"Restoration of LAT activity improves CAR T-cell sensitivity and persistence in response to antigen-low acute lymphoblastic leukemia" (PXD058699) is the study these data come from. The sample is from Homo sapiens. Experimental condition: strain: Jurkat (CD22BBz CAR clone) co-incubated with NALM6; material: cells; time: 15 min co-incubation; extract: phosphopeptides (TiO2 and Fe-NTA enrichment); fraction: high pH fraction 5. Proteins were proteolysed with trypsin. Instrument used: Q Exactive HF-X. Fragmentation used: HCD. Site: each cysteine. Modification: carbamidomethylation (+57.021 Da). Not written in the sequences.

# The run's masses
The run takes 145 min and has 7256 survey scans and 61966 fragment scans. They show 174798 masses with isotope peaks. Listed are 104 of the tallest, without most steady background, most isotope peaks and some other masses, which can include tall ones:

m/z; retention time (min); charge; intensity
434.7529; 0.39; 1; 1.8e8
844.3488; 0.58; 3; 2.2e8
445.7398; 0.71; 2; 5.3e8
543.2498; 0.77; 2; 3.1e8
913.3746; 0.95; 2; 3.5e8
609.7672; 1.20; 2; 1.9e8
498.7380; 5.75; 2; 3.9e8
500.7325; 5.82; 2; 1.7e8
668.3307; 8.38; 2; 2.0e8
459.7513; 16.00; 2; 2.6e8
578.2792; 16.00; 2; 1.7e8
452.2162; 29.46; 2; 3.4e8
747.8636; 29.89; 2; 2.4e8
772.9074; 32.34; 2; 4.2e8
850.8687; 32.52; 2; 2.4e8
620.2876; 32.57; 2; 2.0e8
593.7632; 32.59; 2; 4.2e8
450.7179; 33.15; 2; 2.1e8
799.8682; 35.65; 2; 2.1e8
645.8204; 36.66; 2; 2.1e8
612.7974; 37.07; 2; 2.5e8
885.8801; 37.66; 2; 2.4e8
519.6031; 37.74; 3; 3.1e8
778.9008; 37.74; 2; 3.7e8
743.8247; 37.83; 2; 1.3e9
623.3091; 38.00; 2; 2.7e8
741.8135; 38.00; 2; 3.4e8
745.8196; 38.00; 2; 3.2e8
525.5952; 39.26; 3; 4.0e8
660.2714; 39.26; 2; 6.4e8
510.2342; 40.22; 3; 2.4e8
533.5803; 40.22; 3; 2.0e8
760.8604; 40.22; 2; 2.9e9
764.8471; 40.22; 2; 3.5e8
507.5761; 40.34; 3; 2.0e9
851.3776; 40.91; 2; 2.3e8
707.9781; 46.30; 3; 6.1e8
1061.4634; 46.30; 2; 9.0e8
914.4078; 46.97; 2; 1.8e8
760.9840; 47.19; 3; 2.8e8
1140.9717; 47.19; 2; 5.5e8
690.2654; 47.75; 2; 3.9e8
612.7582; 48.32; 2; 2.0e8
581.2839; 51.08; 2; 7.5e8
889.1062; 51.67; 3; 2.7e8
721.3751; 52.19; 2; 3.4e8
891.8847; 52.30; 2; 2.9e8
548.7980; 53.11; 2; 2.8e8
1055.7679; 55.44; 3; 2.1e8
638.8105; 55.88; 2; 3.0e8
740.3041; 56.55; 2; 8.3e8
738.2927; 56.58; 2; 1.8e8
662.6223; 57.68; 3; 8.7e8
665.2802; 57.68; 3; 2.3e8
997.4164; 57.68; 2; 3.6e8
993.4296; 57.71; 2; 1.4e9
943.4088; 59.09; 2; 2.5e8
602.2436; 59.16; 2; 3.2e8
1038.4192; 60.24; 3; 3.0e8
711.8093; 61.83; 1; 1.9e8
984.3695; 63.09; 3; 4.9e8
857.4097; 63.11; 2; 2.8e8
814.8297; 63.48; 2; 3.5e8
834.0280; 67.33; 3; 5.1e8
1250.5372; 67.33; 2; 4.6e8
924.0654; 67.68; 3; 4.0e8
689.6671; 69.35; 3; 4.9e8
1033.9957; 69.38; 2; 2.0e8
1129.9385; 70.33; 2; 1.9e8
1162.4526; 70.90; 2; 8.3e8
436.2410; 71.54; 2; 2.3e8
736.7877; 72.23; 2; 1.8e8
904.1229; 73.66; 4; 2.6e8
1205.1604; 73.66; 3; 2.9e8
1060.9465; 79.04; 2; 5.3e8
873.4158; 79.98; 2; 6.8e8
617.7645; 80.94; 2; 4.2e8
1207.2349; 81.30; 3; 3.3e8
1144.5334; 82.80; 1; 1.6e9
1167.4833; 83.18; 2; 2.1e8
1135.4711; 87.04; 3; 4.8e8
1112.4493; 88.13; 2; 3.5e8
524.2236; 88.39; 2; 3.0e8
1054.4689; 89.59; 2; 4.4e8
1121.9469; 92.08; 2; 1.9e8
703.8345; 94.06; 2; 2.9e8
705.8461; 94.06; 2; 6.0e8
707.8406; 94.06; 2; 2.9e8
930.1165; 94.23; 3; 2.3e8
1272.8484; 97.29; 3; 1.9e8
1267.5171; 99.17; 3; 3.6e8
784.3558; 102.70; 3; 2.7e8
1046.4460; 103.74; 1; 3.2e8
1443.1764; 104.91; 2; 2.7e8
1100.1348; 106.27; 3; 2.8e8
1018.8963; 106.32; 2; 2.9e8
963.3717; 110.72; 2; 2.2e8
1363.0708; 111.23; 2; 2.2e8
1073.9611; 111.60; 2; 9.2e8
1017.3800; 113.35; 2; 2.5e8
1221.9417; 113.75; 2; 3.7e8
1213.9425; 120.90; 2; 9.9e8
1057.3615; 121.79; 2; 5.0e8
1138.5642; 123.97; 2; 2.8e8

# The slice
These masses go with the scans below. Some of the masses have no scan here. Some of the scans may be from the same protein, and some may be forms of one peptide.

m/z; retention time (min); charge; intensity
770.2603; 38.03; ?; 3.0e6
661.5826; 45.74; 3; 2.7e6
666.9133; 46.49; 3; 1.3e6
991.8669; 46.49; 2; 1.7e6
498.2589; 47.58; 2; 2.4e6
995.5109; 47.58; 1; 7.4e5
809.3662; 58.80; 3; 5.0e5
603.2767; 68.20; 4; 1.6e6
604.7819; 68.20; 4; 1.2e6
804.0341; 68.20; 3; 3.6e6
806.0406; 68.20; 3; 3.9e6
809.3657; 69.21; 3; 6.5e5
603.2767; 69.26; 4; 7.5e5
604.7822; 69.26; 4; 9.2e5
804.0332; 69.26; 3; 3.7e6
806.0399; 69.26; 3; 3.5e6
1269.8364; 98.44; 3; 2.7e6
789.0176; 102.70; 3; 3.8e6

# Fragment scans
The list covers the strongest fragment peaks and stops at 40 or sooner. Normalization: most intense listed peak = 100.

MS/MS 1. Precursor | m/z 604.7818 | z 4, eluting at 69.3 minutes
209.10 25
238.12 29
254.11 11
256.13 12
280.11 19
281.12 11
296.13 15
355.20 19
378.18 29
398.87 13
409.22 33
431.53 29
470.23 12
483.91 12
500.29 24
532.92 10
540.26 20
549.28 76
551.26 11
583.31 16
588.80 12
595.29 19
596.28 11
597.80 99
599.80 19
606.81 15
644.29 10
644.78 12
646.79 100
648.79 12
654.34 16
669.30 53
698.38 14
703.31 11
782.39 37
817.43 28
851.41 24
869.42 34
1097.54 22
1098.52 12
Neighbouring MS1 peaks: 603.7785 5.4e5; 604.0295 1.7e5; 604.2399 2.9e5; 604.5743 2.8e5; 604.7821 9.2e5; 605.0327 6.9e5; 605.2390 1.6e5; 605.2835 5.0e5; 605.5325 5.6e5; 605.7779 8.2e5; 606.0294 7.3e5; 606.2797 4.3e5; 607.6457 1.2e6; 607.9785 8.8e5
Best match: AHSLMELSPSAPPGGS(ph)PHLDSSR(+6) (prob. 0.99)
What each peak is: y3 = 355.20, y4 = 470.23, y5 = 583.31, y7 = 817.43, y12²⁺ = 646.79, y12³⁺ = 431.53, b2 = 209.10, b3 = 296.13, b4 = 409.22, b5 = 540.26, b6 = 669.30, b7 = 782.39, b8 = 869.42, y11-H3PO4 = 1097.54, y11-H3PO4²⁺ = 549.28, y12-H3PO4²⁺ = 597.80, b8-H2O = 851.41, internal-PSA-H2O = 238.12, internal-PSA = 256.13

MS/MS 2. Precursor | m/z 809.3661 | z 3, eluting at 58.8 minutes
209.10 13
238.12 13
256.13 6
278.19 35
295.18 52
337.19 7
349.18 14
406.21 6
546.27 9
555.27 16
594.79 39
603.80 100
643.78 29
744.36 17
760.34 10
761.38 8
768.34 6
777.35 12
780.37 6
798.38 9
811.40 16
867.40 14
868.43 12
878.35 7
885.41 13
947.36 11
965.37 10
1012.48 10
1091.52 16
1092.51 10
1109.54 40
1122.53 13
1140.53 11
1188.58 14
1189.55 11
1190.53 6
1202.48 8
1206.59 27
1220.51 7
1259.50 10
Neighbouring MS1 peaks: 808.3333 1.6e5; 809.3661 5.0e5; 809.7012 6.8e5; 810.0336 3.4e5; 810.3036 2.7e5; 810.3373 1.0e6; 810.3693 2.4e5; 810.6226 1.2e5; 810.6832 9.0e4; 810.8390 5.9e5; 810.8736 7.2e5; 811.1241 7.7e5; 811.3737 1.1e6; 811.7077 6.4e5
Best match: AHS(ph)LM(ox)ELSPSAPPGGSPHLDSSR (prob. 0.70); else AHSLM(ox)ELS(ph)PSAPPGGSPHLDSSR (prob. 0.15)
What each peak is (first sequence): y3 = 349.18, y7 = 811.40, y7²⁺ = 406.21, y10 = 1012.48, y11 = 1109.54, y11²⁺ = 555.27, y12 = 1206.59, y12²⁺ = 603.80, b2 = 209.10, b7 = 878.35, b8 = 965.37, b11 = 1220.51, y11-H2O = 1091.52, y11-NH3 = 1092.51, y11-H2O²⁺ = 546.27, y12-H2O = 1188.58, y12-H2O²⁺ = 594.79, b7-H3PO4 = 780.37, b8-H3PO4 = 867.40, b11-H3PO4 = 1122.53, b11-H2O = 1202.48, internal-PSA-H2O = 238.12, internal-PSA = 256.13

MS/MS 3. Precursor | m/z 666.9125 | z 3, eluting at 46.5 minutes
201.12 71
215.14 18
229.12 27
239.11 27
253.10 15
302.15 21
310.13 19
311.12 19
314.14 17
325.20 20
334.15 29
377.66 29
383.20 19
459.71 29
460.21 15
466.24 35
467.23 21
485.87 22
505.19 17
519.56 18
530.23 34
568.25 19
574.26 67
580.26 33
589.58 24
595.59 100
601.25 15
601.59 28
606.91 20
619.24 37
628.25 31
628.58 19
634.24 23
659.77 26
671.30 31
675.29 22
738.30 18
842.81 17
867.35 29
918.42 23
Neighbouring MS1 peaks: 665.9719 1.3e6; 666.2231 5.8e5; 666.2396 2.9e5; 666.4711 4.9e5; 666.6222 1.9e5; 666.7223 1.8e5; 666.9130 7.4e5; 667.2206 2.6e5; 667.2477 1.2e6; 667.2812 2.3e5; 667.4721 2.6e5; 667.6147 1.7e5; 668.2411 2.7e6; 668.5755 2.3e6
Best match: DLTHSDSES(ph)S(ph)LHM(ox)SDR(+6) (prob. 0.25); else DLTHSDS(ph)ESS(ph)LHM(ox)SDR(+6) (prob. 0.20); else DLTHS(ph)DSESS(ph)LHM(ox)SDR(+6) (prob. 0.15); else DLTHSDS(ph)ES(ph)SLHM(ox)SDR(+6) (prob. 0.10)
What each peak is (first sequence): y3 = 383.20, y4 = 530.23, y5²⁺ = 334.15, b2 = 229.12, b4 = 467.23, y4-CH4SO = 466.24, y5-CH4SO²⁺ = 302.15, b7-H2O = 738.30, b8-H2O = 867.35, a2 = 201.12

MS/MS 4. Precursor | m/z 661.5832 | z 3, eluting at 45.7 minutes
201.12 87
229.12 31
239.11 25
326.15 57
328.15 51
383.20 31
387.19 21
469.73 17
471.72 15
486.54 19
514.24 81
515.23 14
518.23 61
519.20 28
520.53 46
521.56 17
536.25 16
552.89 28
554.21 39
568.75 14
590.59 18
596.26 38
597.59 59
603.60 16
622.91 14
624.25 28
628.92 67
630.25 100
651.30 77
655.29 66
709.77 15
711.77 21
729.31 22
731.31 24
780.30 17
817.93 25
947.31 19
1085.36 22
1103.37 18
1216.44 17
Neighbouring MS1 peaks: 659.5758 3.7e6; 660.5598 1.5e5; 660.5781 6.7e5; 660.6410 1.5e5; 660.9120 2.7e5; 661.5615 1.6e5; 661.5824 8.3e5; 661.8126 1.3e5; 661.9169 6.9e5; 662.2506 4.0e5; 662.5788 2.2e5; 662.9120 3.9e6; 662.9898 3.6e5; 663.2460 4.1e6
Best match: DLTHS(ph)DS(ph)ESSLHMSDR(+6) (prob. 0.80); else DLT(ph)HSDS(ph)ESSLHMSDR(+6) (prob. 0.05); else DLTHS(ph)DSES(ph)SLHMSDR(+6) (prob. 0.05)
What each peak is (first sequence): y3 = 383.20, y4 = 514.24, y5 = 651.30, y5²⁺ = 326.15, y8²⁺ = 469.73, b2 = 229.12, y10-H3PO4²⁺ = 568.75, y12-H3PO4²⁺ = 709.77, b5-H3PO4 = 536.25, b8-H3PO4 = 947.31, a2 = 201.12, prec-H3PO4³⁺ = 628.92

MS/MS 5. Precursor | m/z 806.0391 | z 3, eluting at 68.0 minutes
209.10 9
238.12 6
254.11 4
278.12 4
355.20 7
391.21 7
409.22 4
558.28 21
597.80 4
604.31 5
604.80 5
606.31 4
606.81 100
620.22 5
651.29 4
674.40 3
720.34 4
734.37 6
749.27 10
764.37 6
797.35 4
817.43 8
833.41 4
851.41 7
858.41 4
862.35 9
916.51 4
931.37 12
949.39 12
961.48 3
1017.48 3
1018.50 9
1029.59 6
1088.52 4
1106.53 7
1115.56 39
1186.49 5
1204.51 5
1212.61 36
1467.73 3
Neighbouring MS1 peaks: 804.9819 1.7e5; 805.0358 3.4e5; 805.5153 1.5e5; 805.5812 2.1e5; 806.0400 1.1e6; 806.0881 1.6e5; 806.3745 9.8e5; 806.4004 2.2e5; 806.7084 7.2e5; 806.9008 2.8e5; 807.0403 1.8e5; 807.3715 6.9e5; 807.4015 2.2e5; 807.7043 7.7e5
Same neutral mass as scan 1, in a different charge state. A modification may sit on another residue here, which would move the fragments between the two sites. The peaks in common include scan 1's b2, y3 and y7.
Best match: AHS(ph)LMELSPSAPPGGSPHLDSSR(+6) (prob. 0.99)
What each peak is: y3 = 355.20, y7 = 817.43, y7²⁺ = 409.22, y9 = 961.48, y10 = 1018.50, y11 = 1115.56, y11²⁺ = 558.28, y12 = 1212.61, y12²⁺ = 606.81, y15 = 1467.73, y15²⁺ = 734.37, b2 = 209.10, b5 = 620.22, b6 = 749.27, b7 = 862.35, b8 = 949.39, b11 = 1204.51, b12²⁺ = 651.29, y12-H2O²⁺ = 597.80, b3-H3PO4 = 278.12, b4-H3PO4 = 391.21, b7-H3PO4 = 764.37, b8-H3PO4 = 851.41, b8-H2O = 931.37, b11-H3PO4 = 1106.53, b11-H2O = 1186.49

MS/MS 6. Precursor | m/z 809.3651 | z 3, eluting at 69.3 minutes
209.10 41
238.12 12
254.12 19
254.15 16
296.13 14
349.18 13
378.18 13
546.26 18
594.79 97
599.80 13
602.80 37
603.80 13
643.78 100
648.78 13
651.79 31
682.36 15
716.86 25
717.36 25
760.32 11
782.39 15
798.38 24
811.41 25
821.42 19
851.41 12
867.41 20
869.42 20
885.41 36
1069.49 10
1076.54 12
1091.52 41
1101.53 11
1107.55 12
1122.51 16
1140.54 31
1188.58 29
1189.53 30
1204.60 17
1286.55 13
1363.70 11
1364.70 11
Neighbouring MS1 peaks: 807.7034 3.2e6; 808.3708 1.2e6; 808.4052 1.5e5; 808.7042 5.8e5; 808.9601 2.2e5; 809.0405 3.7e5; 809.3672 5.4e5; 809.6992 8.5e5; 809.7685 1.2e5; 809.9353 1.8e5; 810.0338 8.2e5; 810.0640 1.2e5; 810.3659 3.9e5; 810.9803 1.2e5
Best match: AHSLM(ox)ELSPSAPPGGS(ph)PHLDSSR (prob. 0.90)
What each peak is: y3 = 349.18, y7 = 811.41, y12 = 1286.55, y12²⁺ = 643.78, b2 = 209.10, b3 = 296.13, b7 = 798.38, b8 = 885.41, b10 = 1069.49, b11 = 1140.54, y11-H3PO4 = 1091.52, y11-H3PO4²⁺ = 546.26, y12-H3PO4 = 1188.58, y12-H3PO4²⁺ = 594.79, b8-CH4SO = 821.42, b8-H2O = 867.41, b11-CH4SO = 1076.54, b11-H2O = 1122.51

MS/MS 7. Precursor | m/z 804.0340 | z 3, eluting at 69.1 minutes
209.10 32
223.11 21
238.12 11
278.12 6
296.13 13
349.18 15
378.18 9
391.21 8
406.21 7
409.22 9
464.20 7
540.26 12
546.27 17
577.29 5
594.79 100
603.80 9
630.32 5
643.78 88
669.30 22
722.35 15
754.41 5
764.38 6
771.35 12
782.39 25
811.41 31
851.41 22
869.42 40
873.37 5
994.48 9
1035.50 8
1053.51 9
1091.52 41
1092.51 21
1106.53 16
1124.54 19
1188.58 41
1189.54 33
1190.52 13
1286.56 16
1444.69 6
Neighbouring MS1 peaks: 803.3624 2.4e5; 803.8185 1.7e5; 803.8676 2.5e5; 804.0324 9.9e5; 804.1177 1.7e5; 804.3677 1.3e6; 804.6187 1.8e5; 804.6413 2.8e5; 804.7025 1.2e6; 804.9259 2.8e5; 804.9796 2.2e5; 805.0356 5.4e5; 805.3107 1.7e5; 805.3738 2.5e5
Against scan 5, the neutral mass is about 6.02 Da lighter. Recurring here: that scan's b2. Shifted by that mass, divided by the ion's charge: scan 5's y3 to 349.18, y7 to 811.41, y7²⁺ to 406.21.
Best match: AHSLMELSPSAPPGGS(ph)PHLDSSR (prob. 0.99)
What each peak is: y3 = 349.18, y4 = 464.20, y5 = 577.29, y7 = 811.41, y7²⁺ = 406.21, y12 = 1286.56, y12²⁺ = 643.78, y15²⁺ = 771.35, b2 = 209.10, b3 = 296.13, b4 = 409.22, b5 = 540.26, b6 = 669.30, b7 = 782.39, b8 = 869.42, b10 = 1053.51, b11 = 1124.54, y10-H3PO4 = 994.48, y11-H3PO4 = 1091.52, y11-H3PO4²⁺ = 546.27, y12-H3PO4 = 1188.58, y12-H3PO4²⁺ = 594.79, y13-H3PO4²⁺ = 630.32, y15-H3PO4²⁺ = 722.35, y21-H2O²⁺ = 1092.51, b3-H2O = 278.12, b4-H2O = 391.21, b7-H2O = 764.38, b8-H2O = 851.41, b10-H2O = 1035.50, b11-H2O = 1106.53

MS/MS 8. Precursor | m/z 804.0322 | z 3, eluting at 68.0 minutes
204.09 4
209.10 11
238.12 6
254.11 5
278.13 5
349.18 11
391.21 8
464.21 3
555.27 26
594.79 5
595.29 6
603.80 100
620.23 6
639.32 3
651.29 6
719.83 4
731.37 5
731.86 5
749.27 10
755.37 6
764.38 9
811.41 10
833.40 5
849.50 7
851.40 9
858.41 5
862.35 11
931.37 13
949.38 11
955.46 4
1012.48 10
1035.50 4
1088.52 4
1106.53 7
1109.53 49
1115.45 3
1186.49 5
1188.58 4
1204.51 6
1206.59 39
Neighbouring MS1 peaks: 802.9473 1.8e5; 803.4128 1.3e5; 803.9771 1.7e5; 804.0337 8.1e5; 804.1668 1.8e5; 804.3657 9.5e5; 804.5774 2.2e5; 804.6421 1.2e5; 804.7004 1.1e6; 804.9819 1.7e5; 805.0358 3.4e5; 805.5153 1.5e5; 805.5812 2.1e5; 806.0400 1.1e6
The same precursor as scan 7. A modification may sit on another residue here, which would move the fragments between the two sites. The peaks in common include scan 7's b2, y3, y4 and y7.
Best match: AHS(ph)LMELSPSAPPGGSPHLDSSR (prob. 0.99)
What each peak is: y3 = 349.18, y4 = 464.21, y7 = 811.41, y9 = 955.46, y10 = 1012.48, y11 = 1109.53, y11²⁺ = 555.27, y12 = 1206.59, y12²⁺ = 603.80, y13²⁺ = 639.32, b2 = 209.10, b5 = 620.23, b6 = 749.27, b7 = 862.35, b8 = 949.38, b11 = 1204.51, y12-H2O = 1188.58, y12-H2O²⁺ = 594.79, b3-H3PO4 = 278.13, b4-H3PO4 = 391.21, b7-H3PO4 = 764.38, b8-H3PO4 = 851.40, b8-H2O = 931.37, b10-H2O = 1115.45, b11-H3PO4 = 1106.53, b11-H2O = 1186.49, y12-H2O²⁺ 13C = 595.29

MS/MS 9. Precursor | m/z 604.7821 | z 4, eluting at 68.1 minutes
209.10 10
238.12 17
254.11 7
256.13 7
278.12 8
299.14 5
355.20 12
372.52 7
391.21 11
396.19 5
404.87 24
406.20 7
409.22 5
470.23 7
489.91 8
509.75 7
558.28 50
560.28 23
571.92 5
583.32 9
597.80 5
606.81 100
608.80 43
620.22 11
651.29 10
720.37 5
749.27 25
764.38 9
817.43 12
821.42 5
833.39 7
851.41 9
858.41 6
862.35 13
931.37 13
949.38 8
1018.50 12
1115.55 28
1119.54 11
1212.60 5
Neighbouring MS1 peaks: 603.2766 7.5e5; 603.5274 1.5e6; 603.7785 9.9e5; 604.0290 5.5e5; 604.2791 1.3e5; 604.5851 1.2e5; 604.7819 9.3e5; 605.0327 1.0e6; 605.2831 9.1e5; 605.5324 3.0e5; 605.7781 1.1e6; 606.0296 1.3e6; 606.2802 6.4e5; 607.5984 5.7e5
The same precursor as scan 1. A modification may sit on another residue here, which would move the fragments between the two sites. The peaks in common include scan 1's b2, y3, y4, y5 and y7.
Best match: AHS(ph)LMELSPSAPPGGSPHLDSSR(+6) (prob. 0.99)
What each peak is: y3 = 355.20, y4 = 470.23, y5 = 583.32, y6 = 720.37, y7 = 817.43, y7²⁺ = 409.22, y10 = 1018.50, y10²⁺ = 509.75, y11 = 1115.55, y11²⁺ = 558.28, y11³⁺ = 372.52, y12 = 1212.60, y12²⁺ = 606.81, y12³⁺ = 404.87, y15³⁺ = 489.91, b2 = 209.10, b5 = 620.22, b6 = 749.27, b7 = 862.35, b8 = 949.38, y12-H2O²⁺ = 597.80, b3-H3PO4 = 278.12, b4-H3PO4 = 391.21, b7-H3PO4 = 764.38, b8-H3PO4 = 851.41, b8-H2O = 931.37, internal-PSA-H2O = 238.12, internal-PSA = 256.13, internal-PGGS = 299.14

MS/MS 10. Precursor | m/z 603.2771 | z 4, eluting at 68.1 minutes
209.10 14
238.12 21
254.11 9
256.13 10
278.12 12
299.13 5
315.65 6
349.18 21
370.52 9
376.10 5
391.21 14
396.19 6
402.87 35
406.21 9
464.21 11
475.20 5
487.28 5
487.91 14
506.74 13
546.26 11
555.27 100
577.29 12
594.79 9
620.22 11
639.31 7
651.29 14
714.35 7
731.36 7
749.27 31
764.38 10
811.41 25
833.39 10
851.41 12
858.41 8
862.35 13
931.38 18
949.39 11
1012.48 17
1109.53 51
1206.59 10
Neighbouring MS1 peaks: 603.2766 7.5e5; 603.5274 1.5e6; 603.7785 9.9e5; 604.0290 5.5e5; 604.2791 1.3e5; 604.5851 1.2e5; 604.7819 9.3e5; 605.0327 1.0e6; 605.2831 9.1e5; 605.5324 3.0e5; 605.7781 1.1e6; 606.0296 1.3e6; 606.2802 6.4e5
Same neutral mass as scan 7, at another charge. A modification may sit on another residue here, which would move the fragments between the two sites. The peaks in common include that scan's b2, y3, y4, y5, y7 and y7²⁺.
Best match: AHS(ph)LMELSPSAPPGGSPHLDSSR (prob. 0.99)
What each peak is: y3 = 349.18, y4 = 464.21, y5 = 577.29, y6 = 714.35, y7 = 811.41, y7²⁺ = 406.21, y10 = 1012.48, y10²⁺ = 506.74, y11 = 1109.53, y11²⁺ = 555.27, y11³⁺ = 370.52, y12 = 1206.59, y12³⁺ = 402.87, y13²⁺ = 639.31, y15²⁺ = 731.36, y15³⁺ = 487.91, b2 = 209.10, b3 = 376.10, b5 = 620.22, b6 = 749.27, b7 = 862.35, b8 = 949.39, b8²⁺ = 475.20, y11-H2O²⁺ = 546.26, y12-H2O²⁺ = 594.79, b3-H3PO4 = 278.12, b4-H3PO4 = 391.21, b7-H3PO4 = 764.38, b8-H3PO4 = 851.41, b8-H2O = 931.38, internal-PSA-H2O = 238.12, internal-PSA = 256.13, internal-PGGS = 299.13, internal-PPGGS = 396.19

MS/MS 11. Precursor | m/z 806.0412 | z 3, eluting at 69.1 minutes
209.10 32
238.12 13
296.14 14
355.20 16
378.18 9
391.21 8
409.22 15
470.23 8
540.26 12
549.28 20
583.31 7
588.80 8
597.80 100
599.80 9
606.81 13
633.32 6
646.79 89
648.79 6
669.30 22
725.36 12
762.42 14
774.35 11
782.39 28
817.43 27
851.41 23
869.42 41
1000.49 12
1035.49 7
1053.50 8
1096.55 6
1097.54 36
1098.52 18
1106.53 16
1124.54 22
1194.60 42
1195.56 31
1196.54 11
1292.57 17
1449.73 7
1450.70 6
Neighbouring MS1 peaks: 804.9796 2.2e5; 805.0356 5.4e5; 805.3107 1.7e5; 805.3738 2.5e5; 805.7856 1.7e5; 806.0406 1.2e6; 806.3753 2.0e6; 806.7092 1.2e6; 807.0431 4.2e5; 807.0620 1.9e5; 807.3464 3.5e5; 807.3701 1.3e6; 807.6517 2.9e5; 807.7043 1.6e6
The same neutral mass as scan 9, in a different charge state. A modification may sit on another residue here, which would move the fragments between the two sites. Recurring here: scan 9's b2, y3, y4, y5 and y7.
Best match: AHSLMELSPSAPPGGS(ph)PHLDSSR(+6) (prob. 0.99)
What each peak is: y3 = 355.20, y4 = 470.23, y5 = 583.31, y7 = 817.43, y12 = 1292.57, y12²⁺ = 646.79, y15²⁺ = 774.35, b2 = 209.10, b3 = 296.14, b4 = 409.22, b5 = 540.26, b6 = 669.30, b7 = 782.39, b8 = 869.42, b10 = 1053.50, b11 = 1124.54, y10-H3PO4 = 1000.49, y11-H3PO4 = 1097.54, y11-H3PO4²⁺ = 549.28, y12-H3PO4 = 1194.60, y12-H3PO4²⁺ = 597.80, y13-H3PO4²⁺ = 633.32, y15-H3PO4²⁺ = 725.36, b4-H2O = 391.21, b8-H2O = 851.41, b10-H2O = 1035.49, b11-H2O = 1106.53, a11 = 1096.55

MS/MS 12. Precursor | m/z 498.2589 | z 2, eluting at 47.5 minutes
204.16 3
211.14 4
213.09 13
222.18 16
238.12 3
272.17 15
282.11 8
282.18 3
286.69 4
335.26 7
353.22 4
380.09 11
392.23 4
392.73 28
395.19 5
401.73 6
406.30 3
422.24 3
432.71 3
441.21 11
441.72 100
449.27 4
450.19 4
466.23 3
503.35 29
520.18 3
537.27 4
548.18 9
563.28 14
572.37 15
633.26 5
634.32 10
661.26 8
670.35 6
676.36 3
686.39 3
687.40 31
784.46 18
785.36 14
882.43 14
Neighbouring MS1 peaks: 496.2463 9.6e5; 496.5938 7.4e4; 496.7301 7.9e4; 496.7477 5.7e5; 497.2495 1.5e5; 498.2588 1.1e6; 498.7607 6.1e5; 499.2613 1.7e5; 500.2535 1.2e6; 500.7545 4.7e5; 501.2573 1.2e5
Best match: LPDS(ph)PALAK(+4) (prob. 0.99)
What each peak is: y2 = 222.18, y3 = 335.26, y4 = 406.30, y5 = 503.35, y6 = 670.35, y8 = 882.43, y8²⁺ = 441.72, b2 = 211.14, b6 = 661.26, y2-H2O = 204.16, y6-H3PO4 = 572.37, y6-H3PO4²⁺ = 286.69, y7-H3PO4 = 687.40, y8-H3PO4 = 784.46, y8-H3PO4²⁺ = 392.73, y8-H2O²⁺ = 432.71, b4-H3PO4 = 395.19, b6-H3PO4 = 563.28, b7-H3PO4 = 676.36, a6 = 633.26, prec-H3PO4²⁺ = 449.27, internal-PD = 213.09, internal-PAL = 282.18, internal-PALA = 353.22, internal-PDS(ph) = 380.09, internal-PDS(ph)PA = 548.18

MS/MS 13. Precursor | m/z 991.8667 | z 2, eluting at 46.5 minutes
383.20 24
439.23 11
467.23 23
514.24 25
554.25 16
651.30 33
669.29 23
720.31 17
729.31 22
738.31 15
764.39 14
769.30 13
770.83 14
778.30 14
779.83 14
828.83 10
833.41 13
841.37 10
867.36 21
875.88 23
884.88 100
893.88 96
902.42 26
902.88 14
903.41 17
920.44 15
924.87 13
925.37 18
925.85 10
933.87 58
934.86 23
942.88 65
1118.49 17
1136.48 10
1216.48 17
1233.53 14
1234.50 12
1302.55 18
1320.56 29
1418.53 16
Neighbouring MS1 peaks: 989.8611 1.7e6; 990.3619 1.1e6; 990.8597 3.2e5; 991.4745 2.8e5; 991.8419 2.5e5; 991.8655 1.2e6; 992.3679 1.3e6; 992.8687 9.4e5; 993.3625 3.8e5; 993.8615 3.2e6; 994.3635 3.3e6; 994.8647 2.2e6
Best match: DLTHSDS(ph)ESS(ph)LHMSDR(+6) (prob. 0.70); else DLTHSDS(ph)ES(ph)SLHMSDR(+6) (prob. 0.15); else DLTHSDSES(ph)S(ph)LHMSDR(+6) (prob. 0.15)
What each peak is (first sequence): y3 = 383.20, y4 = 514.24, y5 = 651.30, y6 = 764.39, b4 = 467.23, b5 = 554.25, b6 = 669.29, y7-H3PO4 = 833.41, y8-H3PO4 = 920.44, y10-H3PO4 = 1216.48, y12-H3PO4 = 1418.53, y13-H3PO4²⁺ = 778.30, y14-H3PO4²⁺ = 828.83, y15-NH3²⁺ = 925.85, b7-H3PO4 = 738.31, b8-H3PO4 = 867.36, a4 = 439.23, prec-H3PO4²⁺ = 942.88

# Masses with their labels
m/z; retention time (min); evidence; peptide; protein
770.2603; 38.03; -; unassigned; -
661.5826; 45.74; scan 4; DLTHS(ph)DS(ph)ESSLHMSDR(+6) (site uncertain); STIM1
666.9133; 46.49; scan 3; DLTHSDSES(ph)S(ph)LHM(ox)SDR(+6) (only a guess); STIM1, if the peptide is right
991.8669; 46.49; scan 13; DLTHSDS(ph)ESS(ph)LHMSDR(+6) (site uncertain); STIM1
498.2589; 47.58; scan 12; LPDS(ph)PALAK(+4); STIM1
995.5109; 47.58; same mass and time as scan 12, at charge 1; LPDS(ph)PALAK(+4); STIM1
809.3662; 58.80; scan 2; AHS(ph)LM(ox)ELSPSAPPGGSPHLDSSR (site uncertain); STIM1
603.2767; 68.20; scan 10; AHS(ph)LMELSPSAPPGGSPHLDSSR; STIM1
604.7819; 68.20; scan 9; AHS(ph)LMELSPSAPPGGSPHLDSSR(+6); STIM1
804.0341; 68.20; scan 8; AHS(ph)LMELSPSAPPGGSPHLDSSR; STIM1
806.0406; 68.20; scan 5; AHS(ph)LMELSPSAPPGGSPHLDSSR(+6); STIM1
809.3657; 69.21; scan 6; AHSLM(ox)ELSPSAPPGGS(ph)PHLDSSR; STIM1
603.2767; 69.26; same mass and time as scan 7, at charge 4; AHSLMELSPSAPPGGS(ph)PHLDSSR; STIM1
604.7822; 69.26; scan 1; AHSLMELSPSAPPGGS(ph)PHLDSSR(+6); STIM1
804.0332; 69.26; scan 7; AHSLMELSPSAPPGGS(ph)PHLDSSR; STIM1
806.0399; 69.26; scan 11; AHSLMELSPSAPPGGS(ph)PHLDSSR(+6); STIM1
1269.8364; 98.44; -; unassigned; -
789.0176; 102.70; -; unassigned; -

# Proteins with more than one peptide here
- Scans 1, 2, 4, 5, 6, 7, 8, 9, 10, 11, 12 and 13: 3 peptides of Stromal interaction molecule 1 (STIM1, Q13586). These scans cover residues 515-530, 572-580 and 593-615 of its 685 residues. Scan 3 may belong here too.